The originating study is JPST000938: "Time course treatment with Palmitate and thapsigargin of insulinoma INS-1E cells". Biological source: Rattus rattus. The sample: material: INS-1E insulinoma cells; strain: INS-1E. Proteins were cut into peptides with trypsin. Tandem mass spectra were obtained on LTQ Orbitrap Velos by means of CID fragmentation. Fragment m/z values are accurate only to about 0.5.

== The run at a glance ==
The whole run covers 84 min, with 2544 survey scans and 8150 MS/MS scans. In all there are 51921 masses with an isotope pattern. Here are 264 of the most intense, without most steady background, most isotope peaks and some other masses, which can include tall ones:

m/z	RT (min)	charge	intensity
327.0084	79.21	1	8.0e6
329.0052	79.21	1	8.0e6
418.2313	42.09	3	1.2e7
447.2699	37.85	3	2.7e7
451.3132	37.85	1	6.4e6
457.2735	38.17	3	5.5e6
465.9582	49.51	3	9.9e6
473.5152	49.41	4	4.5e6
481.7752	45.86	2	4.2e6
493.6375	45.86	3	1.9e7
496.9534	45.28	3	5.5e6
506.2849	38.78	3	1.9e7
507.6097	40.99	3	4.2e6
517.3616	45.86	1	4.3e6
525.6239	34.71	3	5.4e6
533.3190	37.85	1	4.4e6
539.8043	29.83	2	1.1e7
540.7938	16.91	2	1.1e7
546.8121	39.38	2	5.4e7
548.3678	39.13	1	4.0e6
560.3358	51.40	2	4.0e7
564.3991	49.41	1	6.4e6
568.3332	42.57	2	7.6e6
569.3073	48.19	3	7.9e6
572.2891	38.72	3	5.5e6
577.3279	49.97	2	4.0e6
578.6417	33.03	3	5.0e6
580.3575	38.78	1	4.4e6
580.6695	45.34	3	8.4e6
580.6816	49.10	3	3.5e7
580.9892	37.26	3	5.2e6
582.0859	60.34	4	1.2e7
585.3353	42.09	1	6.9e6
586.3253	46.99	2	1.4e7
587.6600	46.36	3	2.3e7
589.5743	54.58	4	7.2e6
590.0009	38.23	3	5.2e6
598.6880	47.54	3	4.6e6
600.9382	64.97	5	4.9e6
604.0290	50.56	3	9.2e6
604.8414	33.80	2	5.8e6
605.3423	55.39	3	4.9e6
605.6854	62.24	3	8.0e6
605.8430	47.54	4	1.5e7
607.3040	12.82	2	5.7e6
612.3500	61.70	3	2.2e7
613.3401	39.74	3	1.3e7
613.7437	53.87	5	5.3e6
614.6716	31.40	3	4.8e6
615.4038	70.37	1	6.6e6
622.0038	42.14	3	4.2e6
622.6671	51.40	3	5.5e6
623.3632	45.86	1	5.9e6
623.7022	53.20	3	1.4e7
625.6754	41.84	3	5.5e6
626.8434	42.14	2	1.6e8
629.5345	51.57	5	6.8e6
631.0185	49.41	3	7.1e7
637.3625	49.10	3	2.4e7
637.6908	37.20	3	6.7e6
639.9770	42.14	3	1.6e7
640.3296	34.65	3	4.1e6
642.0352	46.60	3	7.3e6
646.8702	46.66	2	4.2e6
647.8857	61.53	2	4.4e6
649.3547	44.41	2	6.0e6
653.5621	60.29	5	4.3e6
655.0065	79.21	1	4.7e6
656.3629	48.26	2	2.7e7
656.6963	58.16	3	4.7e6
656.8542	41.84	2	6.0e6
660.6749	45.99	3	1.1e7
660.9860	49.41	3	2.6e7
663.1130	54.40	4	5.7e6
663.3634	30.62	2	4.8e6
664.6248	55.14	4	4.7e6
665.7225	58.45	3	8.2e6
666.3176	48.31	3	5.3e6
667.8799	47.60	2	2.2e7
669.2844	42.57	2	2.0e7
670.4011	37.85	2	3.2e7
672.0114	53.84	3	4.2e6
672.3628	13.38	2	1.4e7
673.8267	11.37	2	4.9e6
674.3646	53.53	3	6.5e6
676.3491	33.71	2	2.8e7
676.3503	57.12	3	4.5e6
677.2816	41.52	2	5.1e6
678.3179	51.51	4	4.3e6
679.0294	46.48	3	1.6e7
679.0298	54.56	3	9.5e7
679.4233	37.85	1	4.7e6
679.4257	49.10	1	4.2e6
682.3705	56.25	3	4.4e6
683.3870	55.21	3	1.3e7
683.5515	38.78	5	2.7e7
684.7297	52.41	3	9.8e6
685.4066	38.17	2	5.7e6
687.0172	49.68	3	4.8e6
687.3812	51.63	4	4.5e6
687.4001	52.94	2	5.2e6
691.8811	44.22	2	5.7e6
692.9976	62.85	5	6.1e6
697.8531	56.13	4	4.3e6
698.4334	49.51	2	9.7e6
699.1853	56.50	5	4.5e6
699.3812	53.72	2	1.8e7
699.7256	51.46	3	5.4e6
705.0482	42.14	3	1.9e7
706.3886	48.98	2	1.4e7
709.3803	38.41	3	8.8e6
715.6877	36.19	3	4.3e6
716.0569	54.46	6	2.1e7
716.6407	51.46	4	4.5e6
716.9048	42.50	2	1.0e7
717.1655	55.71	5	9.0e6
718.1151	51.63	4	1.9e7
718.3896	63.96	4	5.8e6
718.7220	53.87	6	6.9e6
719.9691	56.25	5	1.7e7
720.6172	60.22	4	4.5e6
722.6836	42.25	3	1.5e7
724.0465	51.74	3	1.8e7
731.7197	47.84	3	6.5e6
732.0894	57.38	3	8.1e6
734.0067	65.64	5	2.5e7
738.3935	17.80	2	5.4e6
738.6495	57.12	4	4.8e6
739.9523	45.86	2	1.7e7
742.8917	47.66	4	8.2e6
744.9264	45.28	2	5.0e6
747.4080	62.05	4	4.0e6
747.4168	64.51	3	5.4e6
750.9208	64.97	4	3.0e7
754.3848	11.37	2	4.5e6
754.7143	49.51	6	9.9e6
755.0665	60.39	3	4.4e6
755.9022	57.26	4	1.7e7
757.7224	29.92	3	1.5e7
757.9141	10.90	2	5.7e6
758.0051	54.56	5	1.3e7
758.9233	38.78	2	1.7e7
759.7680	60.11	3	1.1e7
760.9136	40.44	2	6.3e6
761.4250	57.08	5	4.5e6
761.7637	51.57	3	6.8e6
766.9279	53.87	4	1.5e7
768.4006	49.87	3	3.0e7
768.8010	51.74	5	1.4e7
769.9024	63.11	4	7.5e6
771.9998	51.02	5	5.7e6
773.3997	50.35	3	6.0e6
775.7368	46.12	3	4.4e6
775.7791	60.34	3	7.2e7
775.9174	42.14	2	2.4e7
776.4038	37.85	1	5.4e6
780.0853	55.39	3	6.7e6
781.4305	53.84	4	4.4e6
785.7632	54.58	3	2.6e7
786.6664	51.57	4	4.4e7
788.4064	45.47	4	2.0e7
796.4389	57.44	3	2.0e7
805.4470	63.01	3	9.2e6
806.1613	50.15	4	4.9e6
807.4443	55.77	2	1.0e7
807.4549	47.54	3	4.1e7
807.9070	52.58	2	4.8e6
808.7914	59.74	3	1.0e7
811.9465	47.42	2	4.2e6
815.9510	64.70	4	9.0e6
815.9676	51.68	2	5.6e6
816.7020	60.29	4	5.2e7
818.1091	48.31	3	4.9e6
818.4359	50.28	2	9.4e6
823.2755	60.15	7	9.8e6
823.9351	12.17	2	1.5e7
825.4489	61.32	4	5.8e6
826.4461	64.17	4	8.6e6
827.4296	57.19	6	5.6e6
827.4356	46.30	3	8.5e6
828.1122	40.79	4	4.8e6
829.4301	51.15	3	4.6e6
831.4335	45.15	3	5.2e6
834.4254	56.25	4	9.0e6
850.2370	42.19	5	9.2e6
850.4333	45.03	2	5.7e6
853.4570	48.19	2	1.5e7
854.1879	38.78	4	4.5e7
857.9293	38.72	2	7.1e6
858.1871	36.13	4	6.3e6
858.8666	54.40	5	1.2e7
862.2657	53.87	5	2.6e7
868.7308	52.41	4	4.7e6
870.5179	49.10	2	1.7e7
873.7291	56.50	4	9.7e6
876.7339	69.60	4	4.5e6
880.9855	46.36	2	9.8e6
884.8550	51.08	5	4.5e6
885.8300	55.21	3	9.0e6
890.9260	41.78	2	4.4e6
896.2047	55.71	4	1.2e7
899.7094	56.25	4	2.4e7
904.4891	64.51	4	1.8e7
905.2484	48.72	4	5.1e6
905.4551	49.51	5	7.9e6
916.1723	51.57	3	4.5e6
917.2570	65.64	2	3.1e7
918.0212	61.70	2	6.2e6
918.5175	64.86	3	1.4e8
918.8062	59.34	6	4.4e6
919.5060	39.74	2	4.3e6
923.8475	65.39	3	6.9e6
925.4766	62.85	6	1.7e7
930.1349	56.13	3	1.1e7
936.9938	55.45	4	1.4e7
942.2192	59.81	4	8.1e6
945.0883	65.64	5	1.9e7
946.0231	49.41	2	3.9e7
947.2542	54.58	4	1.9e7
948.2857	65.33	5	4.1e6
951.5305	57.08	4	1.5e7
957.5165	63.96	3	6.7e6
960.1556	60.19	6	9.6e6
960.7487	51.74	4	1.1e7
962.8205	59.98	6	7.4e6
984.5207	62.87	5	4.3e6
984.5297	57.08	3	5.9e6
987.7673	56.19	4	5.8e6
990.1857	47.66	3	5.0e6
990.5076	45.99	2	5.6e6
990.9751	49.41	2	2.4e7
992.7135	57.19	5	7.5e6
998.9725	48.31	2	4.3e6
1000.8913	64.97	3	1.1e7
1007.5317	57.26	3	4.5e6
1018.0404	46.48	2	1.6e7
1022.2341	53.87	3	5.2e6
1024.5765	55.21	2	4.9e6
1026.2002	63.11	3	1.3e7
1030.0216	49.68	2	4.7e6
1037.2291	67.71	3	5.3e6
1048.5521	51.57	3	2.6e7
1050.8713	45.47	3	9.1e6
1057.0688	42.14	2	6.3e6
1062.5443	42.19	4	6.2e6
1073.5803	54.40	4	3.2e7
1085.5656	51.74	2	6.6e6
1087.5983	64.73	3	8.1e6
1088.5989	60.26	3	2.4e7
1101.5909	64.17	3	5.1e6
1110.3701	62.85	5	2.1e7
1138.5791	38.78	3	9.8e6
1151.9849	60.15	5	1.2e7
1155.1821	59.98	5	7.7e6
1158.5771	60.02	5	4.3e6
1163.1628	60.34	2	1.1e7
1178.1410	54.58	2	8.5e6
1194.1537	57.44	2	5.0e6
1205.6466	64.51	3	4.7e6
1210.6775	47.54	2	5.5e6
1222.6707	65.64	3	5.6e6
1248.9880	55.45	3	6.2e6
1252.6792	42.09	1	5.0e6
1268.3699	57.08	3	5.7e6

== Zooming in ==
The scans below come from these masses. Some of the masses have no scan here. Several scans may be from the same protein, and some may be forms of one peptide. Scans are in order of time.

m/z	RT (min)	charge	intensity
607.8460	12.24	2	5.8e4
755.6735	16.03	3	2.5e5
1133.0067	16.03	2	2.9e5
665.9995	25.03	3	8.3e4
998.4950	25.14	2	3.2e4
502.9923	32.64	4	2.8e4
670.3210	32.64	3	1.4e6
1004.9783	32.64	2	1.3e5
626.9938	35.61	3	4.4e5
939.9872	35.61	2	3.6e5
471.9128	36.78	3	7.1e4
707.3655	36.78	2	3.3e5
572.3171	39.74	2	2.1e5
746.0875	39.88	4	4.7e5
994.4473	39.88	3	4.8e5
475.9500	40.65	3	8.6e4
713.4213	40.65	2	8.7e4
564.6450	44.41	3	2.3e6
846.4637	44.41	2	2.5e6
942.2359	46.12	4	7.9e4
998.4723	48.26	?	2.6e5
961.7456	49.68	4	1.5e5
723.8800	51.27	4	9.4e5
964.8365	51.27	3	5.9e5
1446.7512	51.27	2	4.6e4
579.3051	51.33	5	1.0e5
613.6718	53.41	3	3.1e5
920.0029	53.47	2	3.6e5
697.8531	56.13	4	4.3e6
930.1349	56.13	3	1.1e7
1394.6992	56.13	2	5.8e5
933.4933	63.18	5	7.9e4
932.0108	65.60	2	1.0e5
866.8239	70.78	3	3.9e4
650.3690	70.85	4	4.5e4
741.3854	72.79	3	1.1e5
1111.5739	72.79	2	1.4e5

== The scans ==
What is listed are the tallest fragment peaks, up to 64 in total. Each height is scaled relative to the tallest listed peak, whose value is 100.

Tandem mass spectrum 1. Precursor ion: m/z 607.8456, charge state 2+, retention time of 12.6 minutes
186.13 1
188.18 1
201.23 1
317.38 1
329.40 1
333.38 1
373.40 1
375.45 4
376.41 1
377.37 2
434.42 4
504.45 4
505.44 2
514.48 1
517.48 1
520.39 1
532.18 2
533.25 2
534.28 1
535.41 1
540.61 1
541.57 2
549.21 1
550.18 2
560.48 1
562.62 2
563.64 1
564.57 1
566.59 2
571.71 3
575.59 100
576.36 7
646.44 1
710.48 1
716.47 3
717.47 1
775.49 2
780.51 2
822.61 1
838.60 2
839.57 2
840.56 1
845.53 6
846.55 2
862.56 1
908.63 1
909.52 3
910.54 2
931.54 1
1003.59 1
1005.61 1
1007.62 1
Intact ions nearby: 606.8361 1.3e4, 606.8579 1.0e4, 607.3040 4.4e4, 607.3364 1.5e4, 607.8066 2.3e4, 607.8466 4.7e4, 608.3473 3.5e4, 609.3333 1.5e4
Peak annotations:
m/z 839.57: y6
m/z 840.56: y6 isotope
m/z 909.52: b5-H2O
What it could be:
- (itraq8)-AFQEFIR: 30%

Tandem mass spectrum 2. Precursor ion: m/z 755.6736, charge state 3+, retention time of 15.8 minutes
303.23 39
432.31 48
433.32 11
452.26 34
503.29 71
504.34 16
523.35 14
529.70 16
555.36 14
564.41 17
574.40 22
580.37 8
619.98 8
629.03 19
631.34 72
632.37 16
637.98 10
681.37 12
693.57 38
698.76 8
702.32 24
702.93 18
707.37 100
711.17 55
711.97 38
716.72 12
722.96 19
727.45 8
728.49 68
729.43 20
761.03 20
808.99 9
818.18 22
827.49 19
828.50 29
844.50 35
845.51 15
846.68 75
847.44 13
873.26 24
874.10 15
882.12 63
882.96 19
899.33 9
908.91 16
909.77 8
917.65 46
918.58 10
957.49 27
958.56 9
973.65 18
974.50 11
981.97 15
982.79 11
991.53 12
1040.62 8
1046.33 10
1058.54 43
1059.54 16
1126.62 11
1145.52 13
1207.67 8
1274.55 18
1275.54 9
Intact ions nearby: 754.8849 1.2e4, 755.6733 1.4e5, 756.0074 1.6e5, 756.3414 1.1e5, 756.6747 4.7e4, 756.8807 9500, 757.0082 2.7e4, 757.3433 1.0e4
Peak annotations:
m/z 303.23: y2
m/z 432.31: y3
m/z 433.32: y3 isotope
m/z 503.29: y4
m/z 504.34: y4 isotope
m/z 564.41: b3
m/z 574.40: y5
m/z 629.03: b9-H2O^2
m/z 631.34: y6
m/z 632.37: y6 isotope
m/z 637.98: b9^2
m/z 702.32: b10-H2O^2
m/z 711.17: b10^2
m/z 727.45: y7-H2O
m/z 761.03: b11^2
m/z 808.99: b12-H2O^2
m/z 818.18: b12^2
m/z 827.49: y8-NH3
m/z 828.50: b5
m/z 844.50: y8
m/z 845.51: y8 isotope
m/z 846.68: b13^2
m/z 882.12: b14^2
m/z 917.65: b15^2
m/z 957.49: b6
m/z 958.56: b6 isotope
m/z 981.97: b16^2
m/z 991.53: y9
m/z 1040.62: b7-H2O
m/z 1046.33: b17^2
m/z 1058.54: b7
m/z 1059.54: b7 isotope
m/z 1145.52: b8
m/z 1207.67: y11
m/z 1274.55: b9
m/z 1275.54: b9 isotope
What it could be:
- (itraq8)-MAGTM(diox)ETSEM(ox)VNGAAEQR: 70%
- (itraq8)-M(diox)AGTMETSEM(ox)VNGAAEQR: 15%

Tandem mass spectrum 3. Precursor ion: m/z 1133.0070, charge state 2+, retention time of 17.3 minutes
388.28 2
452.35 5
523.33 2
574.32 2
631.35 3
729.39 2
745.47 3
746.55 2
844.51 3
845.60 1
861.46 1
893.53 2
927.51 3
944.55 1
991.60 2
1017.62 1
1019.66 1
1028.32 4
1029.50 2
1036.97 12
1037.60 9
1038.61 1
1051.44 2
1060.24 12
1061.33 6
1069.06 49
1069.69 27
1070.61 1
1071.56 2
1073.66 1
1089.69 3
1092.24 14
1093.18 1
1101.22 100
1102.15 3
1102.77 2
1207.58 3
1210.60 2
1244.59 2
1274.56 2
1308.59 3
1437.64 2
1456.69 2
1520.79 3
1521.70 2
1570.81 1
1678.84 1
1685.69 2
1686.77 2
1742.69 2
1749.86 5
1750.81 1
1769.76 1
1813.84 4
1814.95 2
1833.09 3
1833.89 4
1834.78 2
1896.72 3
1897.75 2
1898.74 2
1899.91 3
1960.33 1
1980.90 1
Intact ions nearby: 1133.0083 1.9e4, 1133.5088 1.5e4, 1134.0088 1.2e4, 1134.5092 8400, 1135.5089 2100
Peak annotations:
m/z 574.32: y5
m/z 631.35: y6
m/z 745.47: y7
m/z 746.55: y7 isotope
m/z 844.51: y8
m/z 845.60: y8 isotope
m/z 1207.58: y11
m/z 1274.56: b9
m/z 1308.59: y12
m/z 1520.79: b11
m/z 1521.70: b11 isotope
m/z 1833.89: b15
m/z 1834.78: b15 isotope
What it could be:
- (itraq8)-MAGTM(diox)ETSEM(ox)VNGAAEQR: 30%
- (itraq8)-M(ox)AGTM(diox)ETSEMVNGAAEQR: 10%

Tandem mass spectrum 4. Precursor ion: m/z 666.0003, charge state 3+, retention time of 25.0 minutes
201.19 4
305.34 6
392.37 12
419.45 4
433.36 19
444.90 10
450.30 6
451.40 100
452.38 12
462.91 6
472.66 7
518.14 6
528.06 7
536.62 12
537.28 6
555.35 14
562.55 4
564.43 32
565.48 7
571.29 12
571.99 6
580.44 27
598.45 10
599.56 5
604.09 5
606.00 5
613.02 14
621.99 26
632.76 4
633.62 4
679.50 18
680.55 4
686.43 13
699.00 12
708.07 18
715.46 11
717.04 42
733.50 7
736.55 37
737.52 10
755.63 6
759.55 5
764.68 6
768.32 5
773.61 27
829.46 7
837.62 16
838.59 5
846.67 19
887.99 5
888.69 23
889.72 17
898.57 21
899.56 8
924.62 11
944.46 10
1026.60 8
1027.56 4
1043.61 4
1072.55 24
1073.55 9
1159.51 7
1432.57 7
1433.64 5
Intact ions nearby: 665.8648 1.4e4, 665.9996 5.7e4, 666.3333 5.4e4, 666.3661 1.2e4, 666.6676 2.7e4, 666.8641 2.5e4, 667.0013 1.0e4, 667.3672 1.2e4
Peak annotations:
m/z 392.37: b1
m/z 419.45: y5^2
m/z 433.36: y1-H2O
m/z 451.40: y1
m/z 452.38: y1 isotope
m/z 462.91: y6^2
m/z 536.62: b6^2
m/z 555.35: b2
m/z 564.43: y2
m/z 565.48: y2 isotope
m/z 571.29: b7-H2O^2
m/z 580.44: b7^2
m/z 621.99: b8-H2O^2
m/z 679.50: y3
m/z 680.55: y3 isotope
m/z 708.07: b10-H2O^2
m/z 715.46: b3
m/z 717.04: b10^2
m/z 736.55: y4
m/z 737.52: y4 isotope
m/z 773.61: b11^2
m/z 829.46: b4
m/z 837.62: y5
m/z 838.59: y5 isotope
m/z 924.62: y6
m/z 944.46: b5
m/z 1072.55: b6
m/z 1073.55: b6 isotope
m/z 1159.51: b7
m/z 1432.57: b10
m/z 1433.64: b10 isotope
What it could be:
- (itraq8)-SYC(cam)NDQSTGDIK(itraq8): 99%

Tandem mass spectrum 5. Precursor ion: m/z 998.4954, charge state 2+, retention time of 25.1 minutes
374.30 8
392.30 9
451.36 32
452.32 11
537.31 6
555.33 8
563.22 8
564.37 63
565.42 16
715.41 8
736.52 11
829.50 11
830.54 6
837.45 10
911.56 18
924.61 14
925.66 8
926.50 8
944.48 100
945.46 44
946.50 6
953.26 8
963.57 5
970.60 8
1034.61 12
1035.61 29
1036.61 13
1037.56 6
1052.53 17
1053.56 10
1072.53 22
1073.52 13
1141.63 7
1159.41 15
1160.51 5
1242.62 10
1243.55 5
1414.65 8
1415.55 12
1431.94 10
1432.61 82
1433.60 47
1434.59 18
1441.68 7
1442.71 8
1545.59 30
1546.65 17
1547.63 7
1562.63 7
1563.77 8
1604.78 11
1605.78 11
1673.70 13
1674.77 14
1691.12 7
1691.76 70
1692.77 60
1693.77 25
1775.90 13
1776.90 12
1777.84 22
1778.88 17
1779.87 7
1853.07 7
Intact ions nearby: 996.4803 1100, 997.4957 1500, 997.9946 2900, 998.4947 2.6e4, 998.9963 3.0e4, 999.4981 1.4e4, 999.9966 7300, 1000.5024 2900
Same neutral mass as scan 4, at another charge and at about the same time. Recurring here: scan 4's b6, b7, b10, y1, y2, y4, y5 and y6.
Peak annotations:
m/z 392.30: b1
m/z 451.36: y1
m/z 452.32: y1 isotope
m/z 537.31: b2-H2O
m/z 555.33: b2
m/z 564.37: y2
m/z 565.42: y2 isotope
m/z 715.41: b3
m/z 736.52: y4
m/z 829.50: b4
m/z 830.54: b4 isotope
m/z 837.45: y5
m/z 924.61: y6
m/z 925.66: y6 isotope
m/z 926.50: b5-H2O
m/z 944.48: b5
m/z 945.46: b5 isotope
m/z 1034.61: y7-H2O
m/z 1035.61: y7-NH3
m/z 1036.61: y7-NH3 isotope
m/z 1052.53: y7
m/z 1053.56: y7 isotope
m/z 1072.53: b6
m/z 1073.52: b6 isotope
m/z 1141.63: b7-H2O
m/z 1159.41: b7
m/z 1160.51: b7 isotope
m/z 1242.62: b8-H2O
m/z 1414.65: b10-H2O
m/z 1415.55: b10-NH3
m/z 1432.61: b10
m/z 1433.60: b10 isotope
m/z 1441.68: y10
m/z 1545.59: b11
m/z 1546.65: b11 isotope
m/z 1604.78: y11
m/z 1605.78: y11 isotope
What it could be:
- (itraq8)-SYC(cam)NDQSTGDIK(itraq8): 99%

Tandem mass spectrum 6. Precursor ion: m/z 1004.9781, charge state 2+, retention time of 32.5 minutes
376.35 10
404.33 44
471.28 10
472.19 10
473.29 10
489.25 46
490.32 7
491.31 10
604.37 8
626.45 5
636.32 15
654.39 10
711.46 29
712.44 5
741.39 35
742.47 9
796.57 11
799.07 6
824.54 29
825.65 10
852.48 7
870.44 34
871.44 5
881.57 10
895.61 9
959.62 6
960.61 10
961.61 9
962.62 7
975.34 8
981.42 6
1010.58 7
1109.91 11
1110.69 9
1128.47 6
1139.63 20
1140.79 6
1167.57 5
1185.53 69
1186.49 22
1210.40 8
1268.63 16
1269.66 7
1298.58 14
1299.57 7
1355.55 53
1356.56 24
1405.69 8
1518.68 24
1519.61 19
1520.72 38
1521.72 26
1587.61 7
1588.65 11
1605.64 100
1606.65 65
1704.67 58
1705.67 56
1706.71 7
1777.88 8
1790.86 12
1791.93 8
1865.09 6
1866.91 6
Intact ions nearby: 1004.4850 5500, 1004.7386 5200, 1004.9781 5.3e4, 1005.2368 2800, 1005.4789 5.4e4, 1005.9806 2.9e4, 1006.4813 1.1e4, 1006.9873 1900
Peak annotations:
m/z 376.35: a1
m/z 404.33: b1
m/z 471.28: y4-H2O
m/z 472.19: y4-NH3
m/z 489.25: y4
m/z 490.32: y4 isotope
m/z 491.31: b2
m/z 604.37: y5
m/z 626.45: a3
m/z 636.32: b3-H2O
m/z 654.39: b3
m/z 711.46: b4
m/z 712.44: b4 isotope
m/z 741.39: y6
m/z 742.47: y6 isotope
m/z 796.57: a5
m/z 824.54: b5
m/z 825.65: b5 isotope
m/z 852.48: y7-H2O
m/z 870.44: y7
m/z 871.44: y7 isotope
m/z 881.57: b6
m/z 981.42: y8-H2O
m/z 1010.58: b7
m/z 1128.47: y9
m/z 1139.63: b8
m/z 1140.79: b8 isotope
m/z 1167.57: y10-H2O
m/z 1185.53: y10
m/z 1186.49: y10 isotope
m/z 1268.63: b9
m/z 1269.66: b9 isotope
m/z 1298.58: y11
m/z 1299.57: y11 isotope
m/z 1355.55: y12
m/z 1356.56: y12 isotope
m/z 1405.69: b10
m/z 1518.68: y13
m/z 1519.61: y13 isotope
m/z 1520.72: b11
m/z 1521.72: b11 isotope
m/z 1587.61: y14-H2O
m/z 1588.65: y14-NH3
m/z 1605.64: y14
m/z 1606.65: y14 isotope
m/z 1777.88: b13
What it could be:
- (itraq8)-VSYGIGEEEHDQEGR: 99%

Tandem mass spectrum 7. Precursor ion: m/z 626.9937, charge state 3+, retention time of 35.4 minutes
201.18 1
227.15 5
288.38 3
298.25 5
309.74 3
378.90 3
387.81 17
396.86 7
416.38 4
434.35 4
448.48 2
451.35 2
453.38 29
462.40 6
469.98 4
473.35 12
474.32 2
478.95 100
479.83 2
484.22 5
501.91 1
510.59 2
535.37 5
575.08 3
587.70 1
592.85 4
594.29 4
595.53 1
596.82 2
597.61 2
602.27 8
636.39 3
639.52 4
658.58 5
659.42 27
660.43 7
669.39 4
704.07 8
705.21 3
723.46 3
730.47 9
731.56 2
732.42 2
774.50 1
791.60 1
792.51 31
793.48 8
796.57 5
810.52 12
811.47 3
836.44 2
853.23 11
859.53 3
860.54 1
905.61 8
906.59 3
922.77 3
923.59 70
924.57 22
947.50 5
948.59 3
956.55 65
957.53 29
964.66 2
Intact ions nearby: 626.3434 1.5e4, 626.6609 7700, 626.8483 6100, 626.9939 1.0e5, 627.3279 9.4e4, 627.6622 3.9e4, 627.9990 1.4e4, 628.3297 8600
Peak annotations:
m/z 288.38: y2
m/z 416.38: y3
m/z 434.35: b1
m/z 473.35: y4
m/z 474.32: y4 isotope
m/z 478.95: y9^2
m/z 636.39: b3
m/z 639.52: b10^2
m/z 659.42: y6
m/z 660.43: y6 isotope
m/z 704.07: b11^2
m/z 730.47: y7
m/z 731.56: y7 isotope
m/z 792.51: b5-H2O
m/z 793.48: b5-H2O isotope
m/z 796.57: b13^2
m/z 810.52: b5
m/z 811.47: b5 isotope
m/z 853.23: b14^2
m/z 859.53: y8
m/z 860.54: y8 isotope
m/z 905.61: b6-H2O
m/z 906.59: b6-H2O isotope
m/z 923.59: b6
m/z 924.57: b6 isotope
m/z 956.55: y9
m/z 957.53: y9 isotope
What it could be:
- (itraq8)-ETTSSIPEAGEGQIR: 99%

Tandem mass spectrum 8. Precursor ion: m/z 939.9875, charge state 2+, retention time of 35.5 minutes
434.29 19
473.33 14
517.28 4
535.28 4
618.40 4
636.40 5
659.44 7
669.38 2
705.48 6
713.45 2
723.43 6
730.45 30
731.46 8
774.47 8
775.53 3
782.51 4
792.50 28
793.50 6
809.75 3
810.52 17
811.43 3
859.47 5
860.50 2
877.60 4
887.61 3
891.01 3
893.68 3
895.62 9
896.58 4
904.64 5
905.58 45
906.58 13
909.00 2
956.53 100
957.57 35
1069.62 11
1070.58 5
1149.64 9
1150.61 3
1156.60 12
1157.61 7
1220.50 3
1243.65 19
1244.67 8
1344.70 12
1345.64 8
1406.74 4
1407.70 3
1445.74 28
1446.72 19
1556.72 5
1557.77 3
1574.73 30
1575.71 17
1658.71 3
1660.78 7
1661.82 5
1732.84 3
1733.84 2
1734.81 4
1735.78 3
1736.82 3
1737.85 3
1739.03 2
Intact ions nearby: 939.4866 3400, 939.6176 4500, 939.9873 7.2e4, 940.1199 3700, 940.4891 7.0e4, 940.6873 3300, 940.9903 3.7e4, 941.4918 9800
The same neutral mass as scan 7, at another charge and at about the same time. Shared peaks include scan 7's b1, b3, b5, y4, y6, y7, y8 and y9.
Peak annotations:
m/z 434.29: b1
m/z 473.33: y4
m/z 517.28: b2-H2O
m/z 618.40: b3-H2O
m/z 636.40: b3
m/z 659.44: y6
m/z 705.48: b4-H2O
m/z 713.45: y7-NH3
m/z 723.43: b4
m/z 730.45: y7
m/z 731.46: y7 isotope
m/z 782.51: a5
m/z 792.50: b5-H2O
m/z 793.50: b5-H2O isotope
m/z 810.52: b5
m/z 811.43: b5 isotope
m/z 859.47: y8
m/z 860.50: y8 isotope
m/z 895.62: a6
m/z 905.58: b6-H2O
m/z 906.58: b6-H2O isotope
m/z 956.53: y9
m/z 957.57: y9 isotope
m/z 1069.62: y10
m/z 1070.58: y10 isotope
m/z 1149.64: b8
m/z 1150.61: b8 isotope
m/z 1156.60: y11
m/z 1157.61: y11 isotope
m/z 1243.65: y12
m/z 1244.67: y12 isotope
m/z 1344.70: y13
m/z 1345.64: y13 isotope
m/z 1406.74: b11
m/z 1407.70: b11 isotope
m/z 1445.74: y14
m/z 1446.72: y14 isotope
m/z 1574.73: b13-NH3
m/z 1575.71: b13-NH3 isotope
What it could be:
- (itraq8)-ETTSSIPEAGEGQIR: 99%

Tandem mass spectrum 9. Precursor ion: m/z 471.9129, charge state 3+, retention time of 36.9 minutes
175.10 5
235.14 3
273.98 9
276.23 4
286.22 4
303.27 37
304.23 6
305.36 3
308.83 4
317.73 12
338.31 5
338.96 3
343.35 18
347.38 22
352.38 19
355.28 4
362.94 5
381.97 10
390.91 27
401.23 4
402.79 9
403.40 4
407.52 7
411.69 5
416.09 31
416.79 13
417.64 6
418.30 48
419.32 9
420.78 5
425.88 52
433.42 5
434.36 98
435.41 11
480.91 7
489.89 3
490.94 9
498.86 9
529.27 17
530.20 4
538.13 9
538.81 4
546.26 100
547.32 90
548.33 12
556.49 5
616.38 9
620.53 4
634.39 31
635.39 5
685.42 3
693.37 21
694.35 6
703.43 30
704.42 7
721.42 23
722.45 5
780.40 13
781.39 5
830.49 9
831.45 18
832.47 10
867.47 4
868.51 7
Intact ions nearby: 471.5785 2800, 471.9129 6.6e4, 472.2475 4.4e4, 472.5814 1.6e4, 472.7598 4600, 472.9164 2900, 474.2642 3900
Peak annotations:
m/z 175.10: y1
m/z 273.98: y4^2
m/z 286.22: y2-NH3
m/z 303.27: y2
m/z 317.73: b3^2
m/z 347.38: y5^2
m/z 352.38: b4-H2O^2
m/z 390.91: y6^2
m/z 401.23: y3-NH3
m/z 418.30: y3
m/z 419.32: y3 isotope
m/z 434.36: y7^2 or b1
m/z 490.94: y8^2
m/z 498.86: b6^2
m/z 529.27: y4-NH3 or b2-H2O
m/z 546.26: y4
m/z 556.49: b7^2
m/z 616.38: b3-H2O
m/z 620.53: b8^2
m/z 634.39: b3
m/z 635.39: b3 isotope
m/z 693.37: y5
m/z 694.35: y5 isotope
m/z 703.43: b4-H2O
m/z 704.42: b4-H2O isotope
m/z 721.42: b4
m/z 722.45: b4 isotope
m/z 780.40: y6
m/z 781.39: y6 isotope
m/z 867.47: y7
m/z 868.51: b5
What it could be:
- (itraq8)-ELSSFQDQR: 99%

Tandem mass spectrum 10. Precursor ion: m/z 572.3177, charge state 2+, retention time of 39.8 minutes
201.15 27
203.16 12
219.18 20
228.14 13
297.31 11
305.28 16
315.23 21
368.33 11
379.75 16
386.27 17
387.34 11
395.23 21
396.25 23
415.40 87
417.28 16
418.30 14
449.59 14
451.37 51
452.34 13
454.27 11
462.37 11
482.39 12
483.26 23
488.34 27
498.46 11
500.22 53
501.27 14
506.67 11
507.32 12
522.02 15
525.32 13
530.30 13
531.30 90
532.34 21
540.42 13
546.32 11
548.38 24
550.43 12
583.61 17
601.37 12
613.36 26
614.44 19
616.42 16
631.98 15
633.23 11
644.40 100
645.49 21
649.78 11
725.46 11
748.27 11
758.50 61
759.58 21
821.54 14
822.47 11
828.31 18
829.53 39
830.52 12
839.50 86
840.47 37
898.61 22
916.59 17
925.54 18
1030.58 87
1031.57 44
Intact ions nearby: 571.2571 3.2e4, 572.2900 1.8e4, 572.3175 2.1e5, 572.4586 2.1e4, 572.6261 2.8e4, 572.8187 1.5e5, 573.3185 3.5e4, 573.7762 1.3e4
Peak annotations: -
What it could be: unassigned

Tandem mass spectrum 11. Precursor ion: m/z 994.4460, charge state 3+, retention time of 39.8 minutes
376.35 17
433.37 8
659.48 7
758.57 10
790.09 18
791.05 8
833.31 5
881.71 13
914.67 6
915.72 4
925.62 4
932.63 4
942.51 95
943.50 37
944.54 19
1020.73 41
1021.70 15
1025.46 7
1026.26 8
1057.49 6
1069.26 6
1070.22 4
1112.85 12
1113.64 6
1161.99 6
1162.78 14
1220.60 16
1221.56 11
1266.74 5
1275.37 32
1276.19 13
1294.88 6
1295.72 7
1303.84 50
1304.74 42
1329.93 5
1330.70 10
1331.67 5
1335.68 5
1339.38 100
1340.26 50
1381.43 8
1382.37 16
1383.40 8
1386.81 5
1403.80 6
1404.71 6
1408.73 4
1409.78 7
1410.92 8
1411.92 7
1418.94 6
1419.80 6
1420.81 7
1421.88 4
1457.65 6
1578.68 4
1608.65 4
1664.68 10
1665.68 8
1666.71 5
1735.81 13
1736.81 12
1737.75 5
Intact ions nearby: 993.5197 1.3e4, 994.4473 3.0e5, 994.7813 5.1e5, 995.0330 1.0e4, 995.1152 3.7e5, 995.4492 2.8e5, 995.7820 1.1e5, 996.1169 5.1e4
Peak annotations:
m/z 376.35: b1
m/z 433.37: b2
m/z 659.48: b4
m/z 758.57: b5
m/z 790.09: y12^2
m/z 881.71: b15^2
m/z 914.67: b7-H2O
m/z 915.72: b7-H2O isotope
m/z 932.63: b7
m/z 942.51: y7
m/z 943.50: y7 isotope
m/z 1020.73: b17^2
m/z 1025.46: y17^2
m/z 1057.49: y8
m/z 1069.26: y18^2
m/z 1112.85: y19^2 or b19-NH3^2
m/z 1161.99: y20^2
m/z 1220.60: y9
m/z 1221.56: y9 isotope
m/z 1275.37: y22^2
m/z 1303.84: y23^2
m/z 1335.68: y10
m/z 1403.80: b12
m/z 1404.71: b12 isotope
m/z 1578.68: y12
What it could be:
- (itraq8)-AGPEVSSPGTSESRDYDSNC(cam)VFC(cam)R: 90%

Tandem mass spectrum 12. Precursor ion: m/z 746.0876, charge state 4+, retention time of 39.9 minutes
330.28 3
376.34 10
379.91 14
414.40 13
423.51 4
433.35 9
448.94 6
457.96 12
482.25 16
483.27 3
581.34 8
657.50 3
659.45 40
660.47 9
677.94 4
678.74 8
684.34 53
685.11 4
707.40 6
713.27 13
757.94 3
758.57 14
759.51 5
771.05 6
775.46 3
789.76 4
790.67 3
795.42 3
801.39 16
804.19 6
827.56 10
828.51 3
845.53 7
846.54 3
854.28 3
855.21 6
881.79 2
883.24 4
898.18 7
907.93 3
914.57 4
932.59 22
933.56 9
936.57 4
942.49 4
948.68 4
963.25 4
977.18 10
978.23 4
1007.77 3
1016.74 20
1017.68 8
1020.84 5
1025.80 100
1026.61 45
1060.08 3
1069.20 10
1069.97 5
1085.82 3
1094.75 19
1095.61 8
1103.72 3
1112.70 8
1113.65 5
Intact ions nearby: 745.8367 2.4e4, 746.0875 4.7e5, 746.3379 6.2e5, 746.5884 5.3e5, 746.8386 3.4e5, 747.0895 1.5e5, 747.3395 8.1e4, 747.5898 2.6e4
Same neutral mass as scan 11, at another charge and at about the same time. The peaks in common include that scan's b1, b2, b4, b5, b7, y7, y17^2 and y18^2.
Peak annotations:
m/z 376.34: b1
m/z 379.91: b5^2
m/z 433.35: b2
m/z 482.25: y3
m/z 483.27: y3 isotope
m/z 581.34: y4
m/z 659.45: b4
m/z 660.47: b4 isotope
m/z 684.34: y17^3
m/z 713.27: y18^3
m/z 758.57: b5
m/z 759.51: b5 isotope
m/z 827.56: b6-H2O
m/z 828.51: b6-H2O isotope
m/z 845.53: b6
m/z 846.54: b6 isotope
m/z 898.18: y14^2
m/z 914.57: b7-H2O
m/z 932.59: b7
m/z 933.56: b7 isotope
m/z 942.49: y7
m/z 948.68: y15^2
m/z 977.18: y16^2
m/z 1016.74: y17-H2O^2
m/z 1025.80: y17^2
m/z 1069.20: y18^2
What it could be:
- (itraq8)-AGPEVSSPGTSESRDYDSNC(cam)VFC(cam)R: 99%

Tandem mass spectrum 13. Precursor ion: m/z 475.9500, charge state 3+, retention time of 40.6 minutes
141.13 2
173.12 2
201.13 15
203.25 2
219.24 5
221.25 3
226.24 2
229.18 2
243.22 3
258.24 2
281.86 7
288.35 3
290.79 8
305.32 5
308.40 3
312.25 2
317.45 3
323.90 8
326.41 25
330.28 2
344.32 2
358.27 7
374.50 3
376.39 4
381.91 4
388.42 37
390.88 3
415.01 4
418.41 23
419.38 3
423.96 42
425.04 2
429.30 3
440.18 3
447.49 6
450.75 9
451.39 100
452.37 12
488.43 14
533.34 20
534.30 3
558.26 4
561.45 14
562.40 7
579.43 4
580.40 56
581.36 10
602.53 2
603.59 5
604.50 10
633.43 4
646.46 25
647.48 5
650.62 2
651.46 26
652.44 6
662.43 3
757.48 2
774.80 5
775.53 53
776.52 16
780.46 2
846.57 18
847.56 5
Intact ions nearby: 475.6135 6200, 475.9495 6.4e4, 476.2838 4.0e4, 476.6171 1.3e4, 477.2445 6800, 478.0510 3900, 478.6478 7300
Peak annotations:
m/z 226.24: y1^2
m/z 290.79: y2^2
m/z 326.41: y3^2
m/z 388.42: b4^2
m/z 390.88: y4^2
m/z 418.41: b1
m/z 419.38: b1 isotope
m/z 423.96: b5^2
m/z 447.49: y5^2
m/z 451.39: y1
m/z 452.37: y1 isotope
m/z 488.43: b6^2
m/z 533.34: b2
m/z 534.30: b2 isotope
m/z 580.40: y2
m/z 581.36: y2 isotope
m/z 633.43: y3-H2O
m/z 646.46: b3
m/z 647.48: b3 isotope
m/z 651.46: y3
m/z 652.44: y3 isotope
m/z 775.53: b4
m/z 776.52: b4 isotope
m/z 780.46: y4
m/z 846.57: b5
m/z 847.56: b5 isotope
What it could be:
- (itraq8)-IDLEAEK(itraq8): 99%

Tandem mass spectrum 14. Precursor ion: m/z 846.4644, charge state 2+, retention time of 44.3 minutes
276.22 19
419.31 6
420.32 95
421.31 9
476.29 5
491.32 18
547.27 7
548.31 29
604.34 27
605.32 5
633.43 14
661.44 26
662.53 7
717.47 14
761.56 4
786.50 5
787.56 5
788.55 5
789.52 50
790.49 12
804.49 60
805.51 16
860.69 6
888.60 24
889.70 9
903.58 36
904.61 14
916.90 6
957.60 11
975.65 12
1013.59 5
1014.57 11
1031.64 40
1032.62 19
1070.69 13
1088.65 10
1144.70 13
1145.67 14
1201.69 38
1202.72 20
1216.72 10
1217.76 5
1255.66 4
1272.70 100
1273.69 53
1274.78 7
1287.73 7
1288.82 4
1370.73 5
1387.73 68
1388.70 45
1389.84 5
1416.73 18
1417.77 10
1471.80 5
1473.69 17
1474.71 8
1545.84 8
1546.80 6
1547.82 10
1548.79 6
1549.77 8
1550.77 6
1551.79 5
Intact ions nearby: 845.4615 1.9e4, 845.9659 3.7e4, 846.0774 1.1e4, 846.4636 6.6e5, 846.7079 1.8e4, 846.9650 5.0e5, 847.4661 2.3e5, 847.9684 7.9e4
Peak annotations:
m/z 276.22: y2
m/z 420.32: b1
m/z 421.31: b1 isotope
m/z 476.29: y4
m/z 491.32: b2
m/z 547.27: y5
m/z 548.31: b3
m/z 604.34: y6
m/z 605.32: y6 isotope
m/z 633.43: a4
m/z 661.44: b4
m/z 662.53: b4 isotope
m/z 717.47: y7
m/z 761.56: a5
m/z 786.50: y8-H2O
m/z 789.52: b5
m/z 790.49: b5 isotope
m/z 804.49: y8
m/z 805.51: y8 isotope
m/z 860.69: a6
m/z 888.60: b6
m/z 889.70: b6 isotope
m/z 903.58: y9
m/z 904.61: y9 isotope
m/z 957.60: b7-H2O
m/z 975.65: b7
m/z 1013.59: y10-H2O
m/z 1014.57: y10-NH3
m/z 1031.64: y10
m/z 1032.62: y10 isotope
m/z 1070.69: b8-H2O
m/z 1088.65: b8
m/z 1144.70: y11
m/z 1145.67: b9
m/z 1201.69: y12
m/z 1202.72: y12 isotope
m/z 1216.72: b10
m/z 1217.76: b10 isotope
m/z 1255.66: y13-NH3
m/z 1272.70: y13
m/z 1273.69: y13 isotope
m/z 1287.73: b11
m/z 1288.82: b11 isotope
m/z 1416.73: b12
m/z 1417.77: b12 isotope
What it could be:
- (itraq8)-DAGLQVSLGAAETR: 99%

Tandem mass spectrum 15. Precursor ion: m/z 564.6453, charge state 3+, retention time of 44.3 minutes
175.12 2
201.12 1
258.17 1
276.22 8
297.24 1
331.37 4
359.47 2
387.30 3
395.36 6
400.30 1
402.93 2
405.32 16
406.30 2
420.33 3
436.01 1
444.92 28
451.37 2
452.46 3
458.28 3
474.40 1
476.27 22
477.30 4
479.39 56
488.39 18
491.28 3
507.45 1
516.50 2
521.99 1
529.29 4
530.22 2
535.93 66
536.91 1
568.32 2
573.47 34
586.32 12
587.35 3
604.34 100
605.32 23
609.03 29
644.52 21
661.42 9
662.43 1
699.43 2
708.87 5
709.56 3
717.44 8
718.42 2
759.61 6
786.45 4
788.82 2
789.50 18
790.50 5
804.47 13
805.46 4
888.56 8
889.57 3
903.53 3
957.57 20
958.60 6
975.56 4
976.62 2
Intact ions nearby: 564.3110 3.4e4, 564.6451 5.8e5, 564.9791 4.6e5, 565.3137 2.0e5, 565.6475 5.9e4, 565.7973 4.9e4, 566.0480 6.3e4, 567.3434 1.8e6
Same neutral mass as scan 14, at another charge and at about the same time. The peaks in common include that scan's b6, b7, y2, y4, y6, y7, y8 and y9.
Peak annotations:
m/z 276.22: y2
m/z 387.30: y3-H2O
m/z 402.93: y8^2
m/z 405.32: y3
m/z 406.30: y3 isotope
m/z 420.33: b1
m/z 444.92: b6^2
m/z 452.46: y9^2
m/z 458.28: y4-H2O
m/z 476.27: y4
m/z 477.30: y4 isotope
m/z 479.39: b7-H2O^2
m/z 488.39: b7^2
m/z 491.28: b2
m/z 516.50: y10^2
m/z 529.29: y5-H2O
m/z 530.22: y5-H2O isotope
m/z 535.93: b8-H2O^2
m/z 573.47: b9^2
m/z 586.32: y6-H2O
m/z 604.34: y6
m/z 605.32: y6 isotope
m/z 609.03: b10^2
m/z 644.52: b11^2
m/z 661.42: b4
m/z 662.43: b4 isotope
m/z 708.87: b12^2
m/z 717.44: y7
m/z 718.42: y7 isotope
m/z 759.61: b13^2
m/z 786.45: y8-H2O
m/z 789.50: b5
m/z 790.50: b5 isotope
m/z 804.47: y8
m/z 805.46: y8 isotope
m/z 888.56: b6
m/z 889.57: b6 isotope
m/z 903.53: y9
m/z 957.57: b7-H2O
m/z 975.56: b7
m/z 976.62: b7 isotope
What it could be:
- (itraq8)-DAGLQVSLGAAETR: 99%

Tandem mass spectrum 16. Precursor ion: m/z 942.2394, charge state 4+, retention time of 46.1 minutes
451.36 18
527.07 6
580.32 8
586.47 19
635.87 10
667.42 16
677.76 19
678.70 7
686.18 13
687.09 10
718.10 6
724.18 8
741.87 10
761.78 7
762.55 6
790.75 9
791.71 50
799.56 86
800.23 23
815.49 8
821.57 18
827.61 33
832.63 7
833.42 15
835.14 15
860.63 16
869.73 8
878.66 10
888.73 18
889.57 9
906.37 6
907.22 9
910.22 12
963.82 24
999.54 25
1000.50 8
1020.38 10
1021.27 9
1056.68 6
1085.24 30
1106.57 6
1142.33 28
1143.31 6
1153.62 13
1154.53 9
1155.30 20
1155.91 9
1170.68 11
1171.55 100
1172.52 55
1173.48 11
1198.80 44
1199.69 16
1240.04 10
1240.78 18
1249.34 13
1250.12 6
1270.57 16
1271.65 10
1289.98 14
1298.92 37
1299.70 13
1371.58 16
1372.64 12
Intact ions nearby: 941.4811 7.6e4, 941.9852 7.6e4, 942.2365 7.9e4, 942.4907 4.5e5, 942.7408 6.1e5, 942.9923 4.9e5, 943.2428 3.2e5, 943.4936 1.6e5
Peak annotations:
m/z 451.36: y1
m/z 580.32: y2
m/z 667.42: y3
m/z 741.87: b9^2
m/z 791.71: b10^2
m/z 799.56: y12^2
m/z 835.14: b11^2
m/z 878.66: b12^2
m/z 907.22: b13^2
m/z 963.82: b14^2
m/z 999.54: y6
m/z 1000.50: y6 isotope
m/z 1056.68: y7
m/z 1085.24: b16^2
m/z 1106.57: y26^3
m/z 1142.33: b17^2
m/z 1153.62: y8-NH3
m/z 1154.53: y8-NH3 isotope
m/z 1170.68: y8
m/z 1198.80: b18^2
m/z 1249.34: b19^2
m/z 1289.98: b20-H2O^2
m/z 1298.92: b20^2
What it could be:
- (itraq8)-SGK(itraq8)GDSTLQVSSGLNENITVNGGGW(diox)SEK(itraq8): 85%

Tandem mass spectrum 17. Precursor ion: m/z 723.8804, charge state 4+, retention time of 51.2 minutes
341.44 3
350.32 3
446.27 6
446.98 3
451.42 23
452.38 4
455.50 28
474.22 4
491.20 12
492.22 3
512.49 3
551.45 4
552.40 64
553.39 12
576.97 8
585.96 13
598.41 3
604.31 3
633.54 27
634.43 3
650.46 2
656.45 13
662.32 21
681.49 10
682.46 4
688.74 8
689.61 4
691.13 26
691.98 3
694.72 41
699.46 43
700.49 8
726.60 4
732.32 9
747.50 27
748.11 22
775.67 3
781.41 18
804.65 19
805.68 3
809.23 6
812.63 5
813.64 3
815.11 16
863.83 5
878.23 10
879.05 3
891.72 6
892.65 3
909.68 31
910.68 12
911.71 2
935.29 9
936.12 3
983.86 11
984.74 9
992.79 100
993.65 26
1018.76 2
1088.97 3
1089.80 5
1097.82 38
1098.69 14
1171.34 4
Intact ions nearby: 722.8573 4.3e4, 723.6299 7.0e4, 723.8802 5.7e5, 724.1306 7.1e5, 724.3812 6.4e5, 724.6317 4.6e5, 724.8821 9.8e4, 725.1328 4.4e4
Peak annotations:
m/z 350.32: y3^2
m/z 451.42: y1
m/z 452.38: y1 isotope
m/z 455.50: b5^2 or y5^2
m/z 512.49: b6^2
m/z 552.40: y2
m/z 553.39: y2 isotope
m/z 576.97: b7^2
m/z 633.54: b8^2
m/z 681.49: b3
m/z 691.13: b9^2
m/z 699.46: y3
m/z 747.50: b10^2
m/z 804.65: b11^2
m/z 812.63: y4
m/z 813.64: y4 isotope
m/z 878.23: b12^2
m/z 909.68: y5
m/z 910.68: y5 isotope
m/z 935.29: b13^2
m/z 992.79: y14^2 or b14^2
m/z 1097.82: b16^2
m/z 1171.34: b17^2
What it could be:
- (itraq8)-GYRDINEIDINM(ox)NDPLFTK(itraq8): 99%

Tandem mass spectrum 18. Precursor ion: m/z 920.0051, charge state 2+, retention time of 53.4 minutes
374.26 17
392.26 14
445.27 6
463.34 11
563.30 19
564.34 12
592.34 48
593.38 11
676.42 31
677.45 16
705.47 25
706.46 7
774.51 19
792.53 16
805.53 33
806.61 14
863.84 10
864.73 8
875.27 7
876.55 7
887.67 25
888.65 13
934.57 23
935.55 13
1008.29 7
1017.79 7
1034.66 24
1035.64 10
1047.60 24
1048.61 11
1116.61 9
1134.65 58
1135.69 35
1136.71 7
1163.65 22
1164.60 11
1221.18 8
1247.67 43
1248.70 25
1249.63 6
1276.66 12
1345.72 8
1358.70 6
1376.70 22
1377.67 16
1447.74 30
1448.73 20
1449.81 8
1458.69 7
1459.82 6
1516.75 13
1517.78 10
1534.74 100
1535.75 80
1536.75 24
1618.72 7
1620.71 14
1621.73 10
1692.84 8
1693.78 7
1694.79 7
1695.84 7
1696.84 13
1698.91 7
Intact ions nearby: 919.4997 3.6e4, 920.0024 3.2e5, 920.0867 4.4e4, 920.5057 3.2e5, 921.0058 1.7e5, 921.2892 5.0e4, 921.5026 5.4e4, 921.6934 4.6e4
Peak annotations:
m/z 392.26: b1
m/z 445.27: b2-H2O
m/z 463.34: b2
m/z 563.30: y5
m/z 592.34: b3
m/z 593.38: b3 isotope
m/z 676.42: y6
m/z 705.47: b4
m/z 706.46: b4 isotope
m/z 774.51: b5-H2O
m/z 792.53: b5
m/z 805.53: y7
m/z 806.61: y7 isotope
m/z 887.67: b6-H2O
m/z 888.65: b6-H2O isotope
m/z 934.57: y8
m/z 935.55: y8 isotope
m/z 1034.66: b7
m/z 1035.64: b7 isotope
m/z 1047.60: y9
m/z 1048.61: y9 isotope
m/z 1116.61: y10-H2O
m/z 1134.65: y10
m/z 1135.69: y10 isotope
m/z 1163.65: b8
m/z 1164.60: b8 isotope
m/z 1247.67: y11
m/z 1248.70: y11 isotope
m/z 1276.66: b9
m/z 1345.72: b10-H2O
m/z 1358.70: y12-H2O
m/z 1376.70: y12
m/z 1377.67: y12 isotope
m/z 1447.74: y13
m/z 1448.73: y13 isotope
m/z 1458.69: b11-H2O
What it could be:
- (itraq8)-SAELSLEELSISTR: 99%

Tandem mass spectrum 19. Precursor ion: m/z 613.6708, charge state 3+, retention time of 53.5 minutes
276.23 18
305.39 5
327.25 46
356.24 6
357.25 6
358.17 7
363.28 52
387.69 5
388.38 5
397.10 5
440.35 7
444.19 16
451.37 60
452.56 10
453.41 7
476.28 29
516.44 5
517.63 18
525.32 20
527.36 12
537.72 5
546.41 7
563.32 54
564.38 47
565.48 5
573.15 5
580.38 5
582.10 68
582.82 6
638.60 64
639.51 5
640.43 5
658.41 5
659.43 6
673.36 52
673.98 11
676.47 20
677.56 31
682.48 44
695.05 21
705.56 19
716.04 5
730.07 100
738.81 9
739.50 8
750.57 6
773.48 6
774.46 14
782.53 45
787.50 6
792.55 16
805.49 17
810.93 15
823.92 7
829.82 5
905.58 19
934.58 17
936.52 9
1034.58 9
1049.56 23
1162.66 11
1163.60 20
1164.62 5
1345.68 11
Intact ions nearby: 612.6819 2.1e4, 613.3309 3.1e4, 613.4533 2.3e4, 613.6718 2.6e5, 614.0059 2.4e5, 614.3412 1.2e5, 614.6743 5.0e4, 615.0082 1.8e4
The same neutral mass as scan 18, in a different charge state and at about the same time. Recurring here: that scan's b4, b5, b7, b8, y5, y6, y7 and y8.
Peak annotations:
m/z 276.23: y2
m/z 363.28: y3
m/z 476.28: y4
m/z 546.41: y5-NH3
m/z 563.32: y5
m/z 582.10: b8^2
m/z 658.41: y6-H2O
m/z 659.43: y6-NH3
m/z 673.36: b10-H2O^2
m/z 676.47: y6
m/z 682.48: b10^2
m/z 705.56: b4
m/z 730.07: b11-H2O^2
m/z 738.81: b11^2
m/z 773.48: b12-H2O^2
m/z 774.46: b5-H2O
m/z 782.53: b12^2
m/z 787.50: y7-H2O
m/z 792.55: b5
m/z 805.49: y7
m/z 823.92: b13-H2O^2
m/z 905.58: b6
m/z 934.58: y8
m/z 1034.58: b7
m/z 1163.60: b8
m/z 1164.62: b8 isotope
m/z 1345.68: b10-H2O
What it could be:
- (itraq8)-SAELSLEELSISTR: 99%

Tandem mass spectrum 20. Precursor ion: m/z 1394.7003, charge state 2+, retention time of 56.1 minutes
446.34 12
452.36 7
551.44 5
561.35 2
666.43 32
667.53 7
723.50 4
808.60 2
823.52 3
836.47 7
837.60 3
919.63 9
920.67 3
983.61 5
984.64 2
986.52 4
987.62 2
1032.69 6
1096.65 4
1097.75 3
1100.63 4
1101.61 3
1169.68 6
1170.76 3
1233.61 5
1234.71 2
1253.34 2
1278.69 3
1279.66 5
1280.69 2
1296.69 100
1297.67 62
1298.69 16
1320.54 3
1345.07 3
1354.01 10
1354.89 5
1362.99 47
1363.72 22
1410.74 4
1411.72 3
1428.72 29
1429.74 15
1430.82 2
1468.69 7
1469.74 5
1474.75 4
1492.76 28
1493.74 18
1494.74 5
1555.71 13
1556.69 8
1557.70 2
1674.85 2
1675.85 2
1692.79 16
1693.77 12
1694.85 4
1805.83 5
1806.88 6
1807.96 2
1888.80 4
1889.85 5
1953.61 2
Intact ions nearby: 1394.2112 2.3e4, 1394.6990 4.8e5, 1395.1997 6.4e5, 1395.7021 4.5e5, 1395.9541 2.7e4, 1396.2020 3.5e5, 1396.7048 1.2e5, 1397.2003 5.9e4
Peak annotations:
m/z 446.34: y4
m/z 452.36: b1
m/z 551.44: b2
m/z 561.35: y5
m/z 666.43: b3
m/z 667.53: b3 isotope
m/z 723.50: b4
m/z 808.60: a5
m/z 823.52: y7
m/z 836.47: b5
m/z 837.60: b5 isotope
m/z 983.61: b6
m/z 984.64: b6 isotope
m/z 986.52: y8
m/z 987.62: y8 isotope
m/z 1096.65: b7
m/z 1097.75: b7 isotope
m/z 1100.63: y9
m/z 1101.61: y9 isotope
m/z 1233.61: b8
m/z 1234.71: b8 isotope
m/z 1278.69: y11-H2O
m/z 1279.66: y11-NH3
m/z 1280.69: y11-NH3 isotope
m/z 1296.69: y11
m/z 1297.67: y11 isotope
m/z 1468.69: y13
m/z 1469.74: y13 isotope
m/z 1474.75: b11-H2O
m/z 1492.76: b11
m/z 1493.74: b11 isotope
m/z 1555.71: y14
m/z 1556.69: y14 isotope
m/z 1674.85: y15-H2O
m/z 1692.79: y15
m/z 1693.77: y15 isotope
m/z 1805.83: y16
m/z 1806.88: y16 isotope
What it could be:
- (itraq8)-FVDGLM(ox)IHSGDPVNYYVDTAVR: 99%

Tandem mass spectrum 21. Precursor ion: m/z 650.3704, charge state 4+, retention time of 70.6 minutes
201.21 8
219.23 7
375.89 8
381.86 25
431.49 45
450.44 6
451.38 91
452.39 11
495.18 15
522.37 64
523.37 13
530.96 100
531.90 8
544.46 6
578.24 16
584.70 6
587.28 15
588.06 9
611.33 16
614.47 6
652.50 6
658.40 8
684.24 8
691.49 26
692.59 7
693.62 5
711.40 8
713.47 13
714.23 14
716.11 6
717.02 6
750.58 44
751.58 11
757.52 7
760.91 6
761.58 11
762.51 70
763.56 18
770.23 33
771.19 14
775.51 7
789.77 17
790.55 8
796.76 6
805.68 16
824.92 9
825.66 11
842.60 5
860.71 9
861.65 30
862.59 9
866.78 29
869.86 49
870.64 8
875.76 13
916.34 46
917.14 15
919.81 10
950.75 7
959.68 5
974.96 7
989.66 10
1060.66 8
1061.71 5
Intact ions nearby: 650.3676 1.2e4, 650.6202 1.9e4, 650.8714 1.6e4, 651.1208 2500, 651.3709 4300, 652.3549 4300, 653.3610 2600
Peak annotations:
m/z 375.89: y4^2
m/z 431.49: b6^2
m/z 451.38: y1
m/z 452.39: y1 isotope
m/z 522.37: y2
m/z 523.37: y2 isotope
m/z 530.96: b8^2
m/z 578.24: b3 or b9-H2O^2
m/z 587.28: b9^2
m/z 691.49: b4
m/z 692.59: b4 isotope
m/z 713.47: y10^2
m/z 716.11: b11^2
m/z 750.58: y4
m/z 751.58: y4 isotope
m/z 762.51: b5
m/z 763.56: b5 isotope
m/z 770.23: y11^2
m/z 789.77: b12^2
m/z 805.68: y12^2
m/z 824.92: b13^2
m/z 860.71: y13-H2O^2
m/z 861.65: b6
m/z 862.59: b6 isotope
m/z 866.78: b14-H2O^2
m/z 869.86: y13^2
m/z 875.76: b14^2
m/z 916.34: b15-H2O^2
m/z 950.75: y6
m/z 989.66: b7
m/z 1060.66: b8
m/z 1061.71: b8 isotope
What it could be:
- (itraq8)-SGELAVQALEQFATVVEAK(itraq8): 99%

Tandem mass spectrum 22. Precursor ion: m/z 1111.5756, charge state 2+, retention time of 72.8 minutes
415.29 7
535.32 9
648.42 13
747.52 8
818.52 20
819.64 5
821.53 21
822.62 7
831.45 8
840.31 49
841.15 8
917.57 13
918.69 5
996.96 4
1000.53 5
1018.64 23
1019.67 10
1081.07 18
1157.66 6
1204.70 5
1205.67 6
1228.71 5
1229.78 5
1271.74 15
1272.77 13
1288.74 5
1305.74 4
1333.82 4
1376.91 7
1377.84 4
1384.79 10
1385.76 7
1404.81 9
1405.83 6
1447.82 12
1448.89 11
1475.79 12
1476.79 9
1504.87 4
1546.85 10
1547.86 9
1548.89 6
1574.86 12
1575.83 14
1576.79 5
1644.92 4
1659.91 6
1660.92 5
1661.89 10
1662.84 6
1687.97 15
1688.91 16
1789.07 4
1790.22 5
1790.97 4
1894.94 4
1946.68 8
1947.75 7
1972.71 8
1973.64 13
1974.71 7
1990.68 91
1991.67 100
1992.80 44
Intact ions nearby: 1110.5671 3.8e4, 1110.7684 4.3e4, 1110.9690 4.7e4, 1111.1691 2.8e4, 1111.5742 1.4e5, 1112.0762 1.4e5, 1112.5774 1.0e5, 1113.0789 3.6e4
Peak annotations:
m/z 415.29: b4
m/z 535.32: y5
m/z 648.42: y6
m/z 747.52: y7
m/z 818.52: y8
m/z 819.64: y8 isotope
m/z 821.53: b7
m/z 822.62: b7 isotope
m/z 840.31: y15^2
m/z 917.57: y9
m/z 918.69: y9 isotope
m/z 1000.53: y10-H2O
m/z 1018.64: y10
m/z 1019.67: y10 isotope
m/z 1157.66: y11-NH3
m/z 1204.70: b10
m/z 1271.74: y12-NH3
m/z 1272.77: y12-NH3 isotope
m/z 1305.74: b11
m/z 1384.79: y13-NH3
m/z 1385.76: y13-NH3 isotope
m/z 1404.81: b12
m/z 1405.83: b12 isotope
m/z 1447.82: a13
m/z 1475.79: b13
m/z 1476.79: b13 isotope
m/z 1546.85: y14-H2O or a14
m/z 1574.86: b14
m/z 1575.83: b14 isotope
m/z 1659.91: a15
m/z 1661.89: y15-NH3
m/z 1662.84: y15-NH3 isotope
m/z 1687.97: b15
m/z 1688.91: b15 isotope
m/z 1789.07: b16
m/z 1790.22: b16 isotope
m/z 1790.97: y16-NH3
What it could be:
- (ac)-TSALENYINRTVAVITSDGR: 99%

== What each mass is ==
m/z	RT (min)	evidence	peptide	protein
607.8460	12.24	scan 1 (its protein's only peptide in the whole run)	(itraq8)-AFQEFIR (only a guess)	Trmt2a, if the peptide is right (rests on one peptide)
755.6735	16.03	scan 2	(itraq8)-MAGTM(diox)ETSEM(ox)VNGAAEQR (site uncertain)	Sptbn1
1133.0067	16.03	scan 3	(itraq8)-MAGTM(diox)ETSEM(ox)VNGAAEQR (only a guess)	Sptbn1, if the peptide is right
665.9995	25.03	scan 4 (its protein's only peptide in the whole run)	(itraq8)-SYC(cam)NDQSTGDIK(itraq8)	Hprt1 (rests on one peptide)
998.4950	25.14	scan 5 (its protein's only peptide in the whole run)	(itraq8)-SYC(cam)NDQSTGDIK(itraq8)	Hprt1 (rests on one peptide)
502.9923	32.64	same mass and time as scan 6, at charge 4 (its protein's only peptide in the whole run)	(itraq8)-VSYGIGEEEHDQEGR	Apex1 (rests on one peptide)
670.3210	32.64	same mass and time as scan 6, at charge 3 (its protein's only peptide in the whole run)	(itraq8)-VSYGIGEEEHDQEGR	Apex1 (rests on one peptide)
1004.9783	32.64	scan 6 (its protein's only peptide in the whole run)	(itraq8)-VSYGIGEEEHDQEGR	Apex1 (rests on one peptide)
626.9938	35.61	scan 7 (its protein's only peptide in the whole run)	(itraq8)-ETTSSIPEAGEGQIR	Isca2 (rests on one peptide)
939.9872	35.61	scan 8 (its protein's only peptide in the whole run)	(itraq8)-ETTSSIPEAGEGQIR	Isca2 (rests on one peptide)
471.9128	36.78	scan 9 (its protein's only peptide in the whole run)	(itraq8)-ELSSFQDQR	Mnd1 (rests on one peptide)
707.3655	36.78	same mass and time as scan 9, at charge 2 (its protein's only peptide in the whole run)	(itraq8)-ELSSFQDQR	Mnd1 (rests on one peptide)
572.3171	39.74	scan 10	no label	-
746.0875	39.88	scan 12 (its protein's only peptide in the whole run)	(itraq8)-AGPEVSSPGTSESRDYDSNC(cam)VFC(cam)R	Hint3 (rests on one peptide)
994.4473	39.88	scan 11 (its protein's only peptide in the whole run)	(itraq8)-AGPEVSSPGTSESRDYDSNC(cam)VFC(cam)R	Hint3 (rests on one peptide)
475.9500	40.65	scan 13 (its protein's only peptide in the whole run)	(itraq8)-IDLEAEK(itraq8)	Nhlrc2 (rests on one peptide)
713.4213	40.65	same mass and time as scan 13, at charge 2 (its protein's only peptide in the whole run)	(itraq8)-IDLEAEK(itraq8)	Nhlrc2 (rests on one peptide)
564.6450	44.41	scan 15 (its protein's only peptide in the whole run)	(itraq8)-DAGLQVSLGAAETR	Gprin1 (rests on one peptide)
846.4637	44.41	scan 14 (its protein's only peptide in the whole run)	(itraq8)-DAGLQVSLGAAETR	Gprin1 (rests on one peptide)
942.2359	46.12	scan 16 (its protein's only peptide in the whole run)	(itraq8)-SGK(itraq8)GDSTLQVSSGLNENITVNGGGW(diox)SEK(itraq8)	Mtdh (rests on one peptide)
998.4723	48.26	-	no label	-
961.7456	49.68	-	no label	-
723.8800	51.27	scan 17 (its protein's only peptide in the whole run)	(itraq8)-GYRDINEIDINM(ox)NDPLFTK(itraq8)	Pcsk2 (rests on one peptide)
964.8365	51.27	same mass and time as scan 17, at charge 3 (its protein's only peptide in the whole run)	(itraq8)-GYRDINEIDINM(ox)NDPLFTK(itraq8)	Pcsk2 (rests on one peptide)
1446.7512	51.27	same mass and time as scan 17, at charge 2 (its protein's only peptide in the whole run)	(itraq8)-GYRDINEIDINM(ox)NDPLFTK(itraq8)	Pcsk2 (rests on one peptide)
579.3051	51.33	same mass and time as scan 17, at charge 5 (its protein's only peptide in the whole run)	(itraq8)-GYRDINEIDINM(ox)NDPLFTK(itraq8)	Pcsk2 (rests on one peptide)
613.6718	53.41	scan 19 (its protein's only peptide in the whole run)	(itraq8)-SAELSLEELSISTR	Cabin1 (rests on one peptide)
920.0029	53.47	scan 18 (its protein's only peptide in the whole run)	(itraq8)-SAELSLEELSISTR	Cabin1 (rests on one peptide)
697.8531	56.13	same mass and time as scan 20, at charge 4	(itraq8)-FVDGLM(ox)IHSGDPVNYYVDTAVR	Rps3
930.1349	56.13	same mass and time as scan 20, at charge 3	(itraq8)-FVDGLM(ox)IHSGDPVNYYVDTAVR	Rps3
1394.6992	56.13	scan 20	(itraq8)-FVDGLM(ox)IHSGDPVNYYVDTAVR	Rps3
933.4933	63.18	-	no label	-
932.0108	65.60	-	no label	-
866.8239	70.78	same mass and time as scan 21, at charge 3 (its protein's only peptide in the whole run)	(itraq8)-SGELAVQALEQFATVVEAK(itraq8)	Acadvl (rests on one peptide)
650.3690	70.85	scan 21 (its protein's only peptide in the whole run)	(itraq8)-SGELAVQALEQFATVVEAK(itraq8)	Acadvl (rests on one peptide)
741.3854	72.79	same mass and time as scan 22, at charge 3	(ac)-TSALENYINRTVAVITSDGR	Lsm8
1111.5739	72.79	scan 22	(ac)-TSALENYINRTVAVITSDGR	Lsm8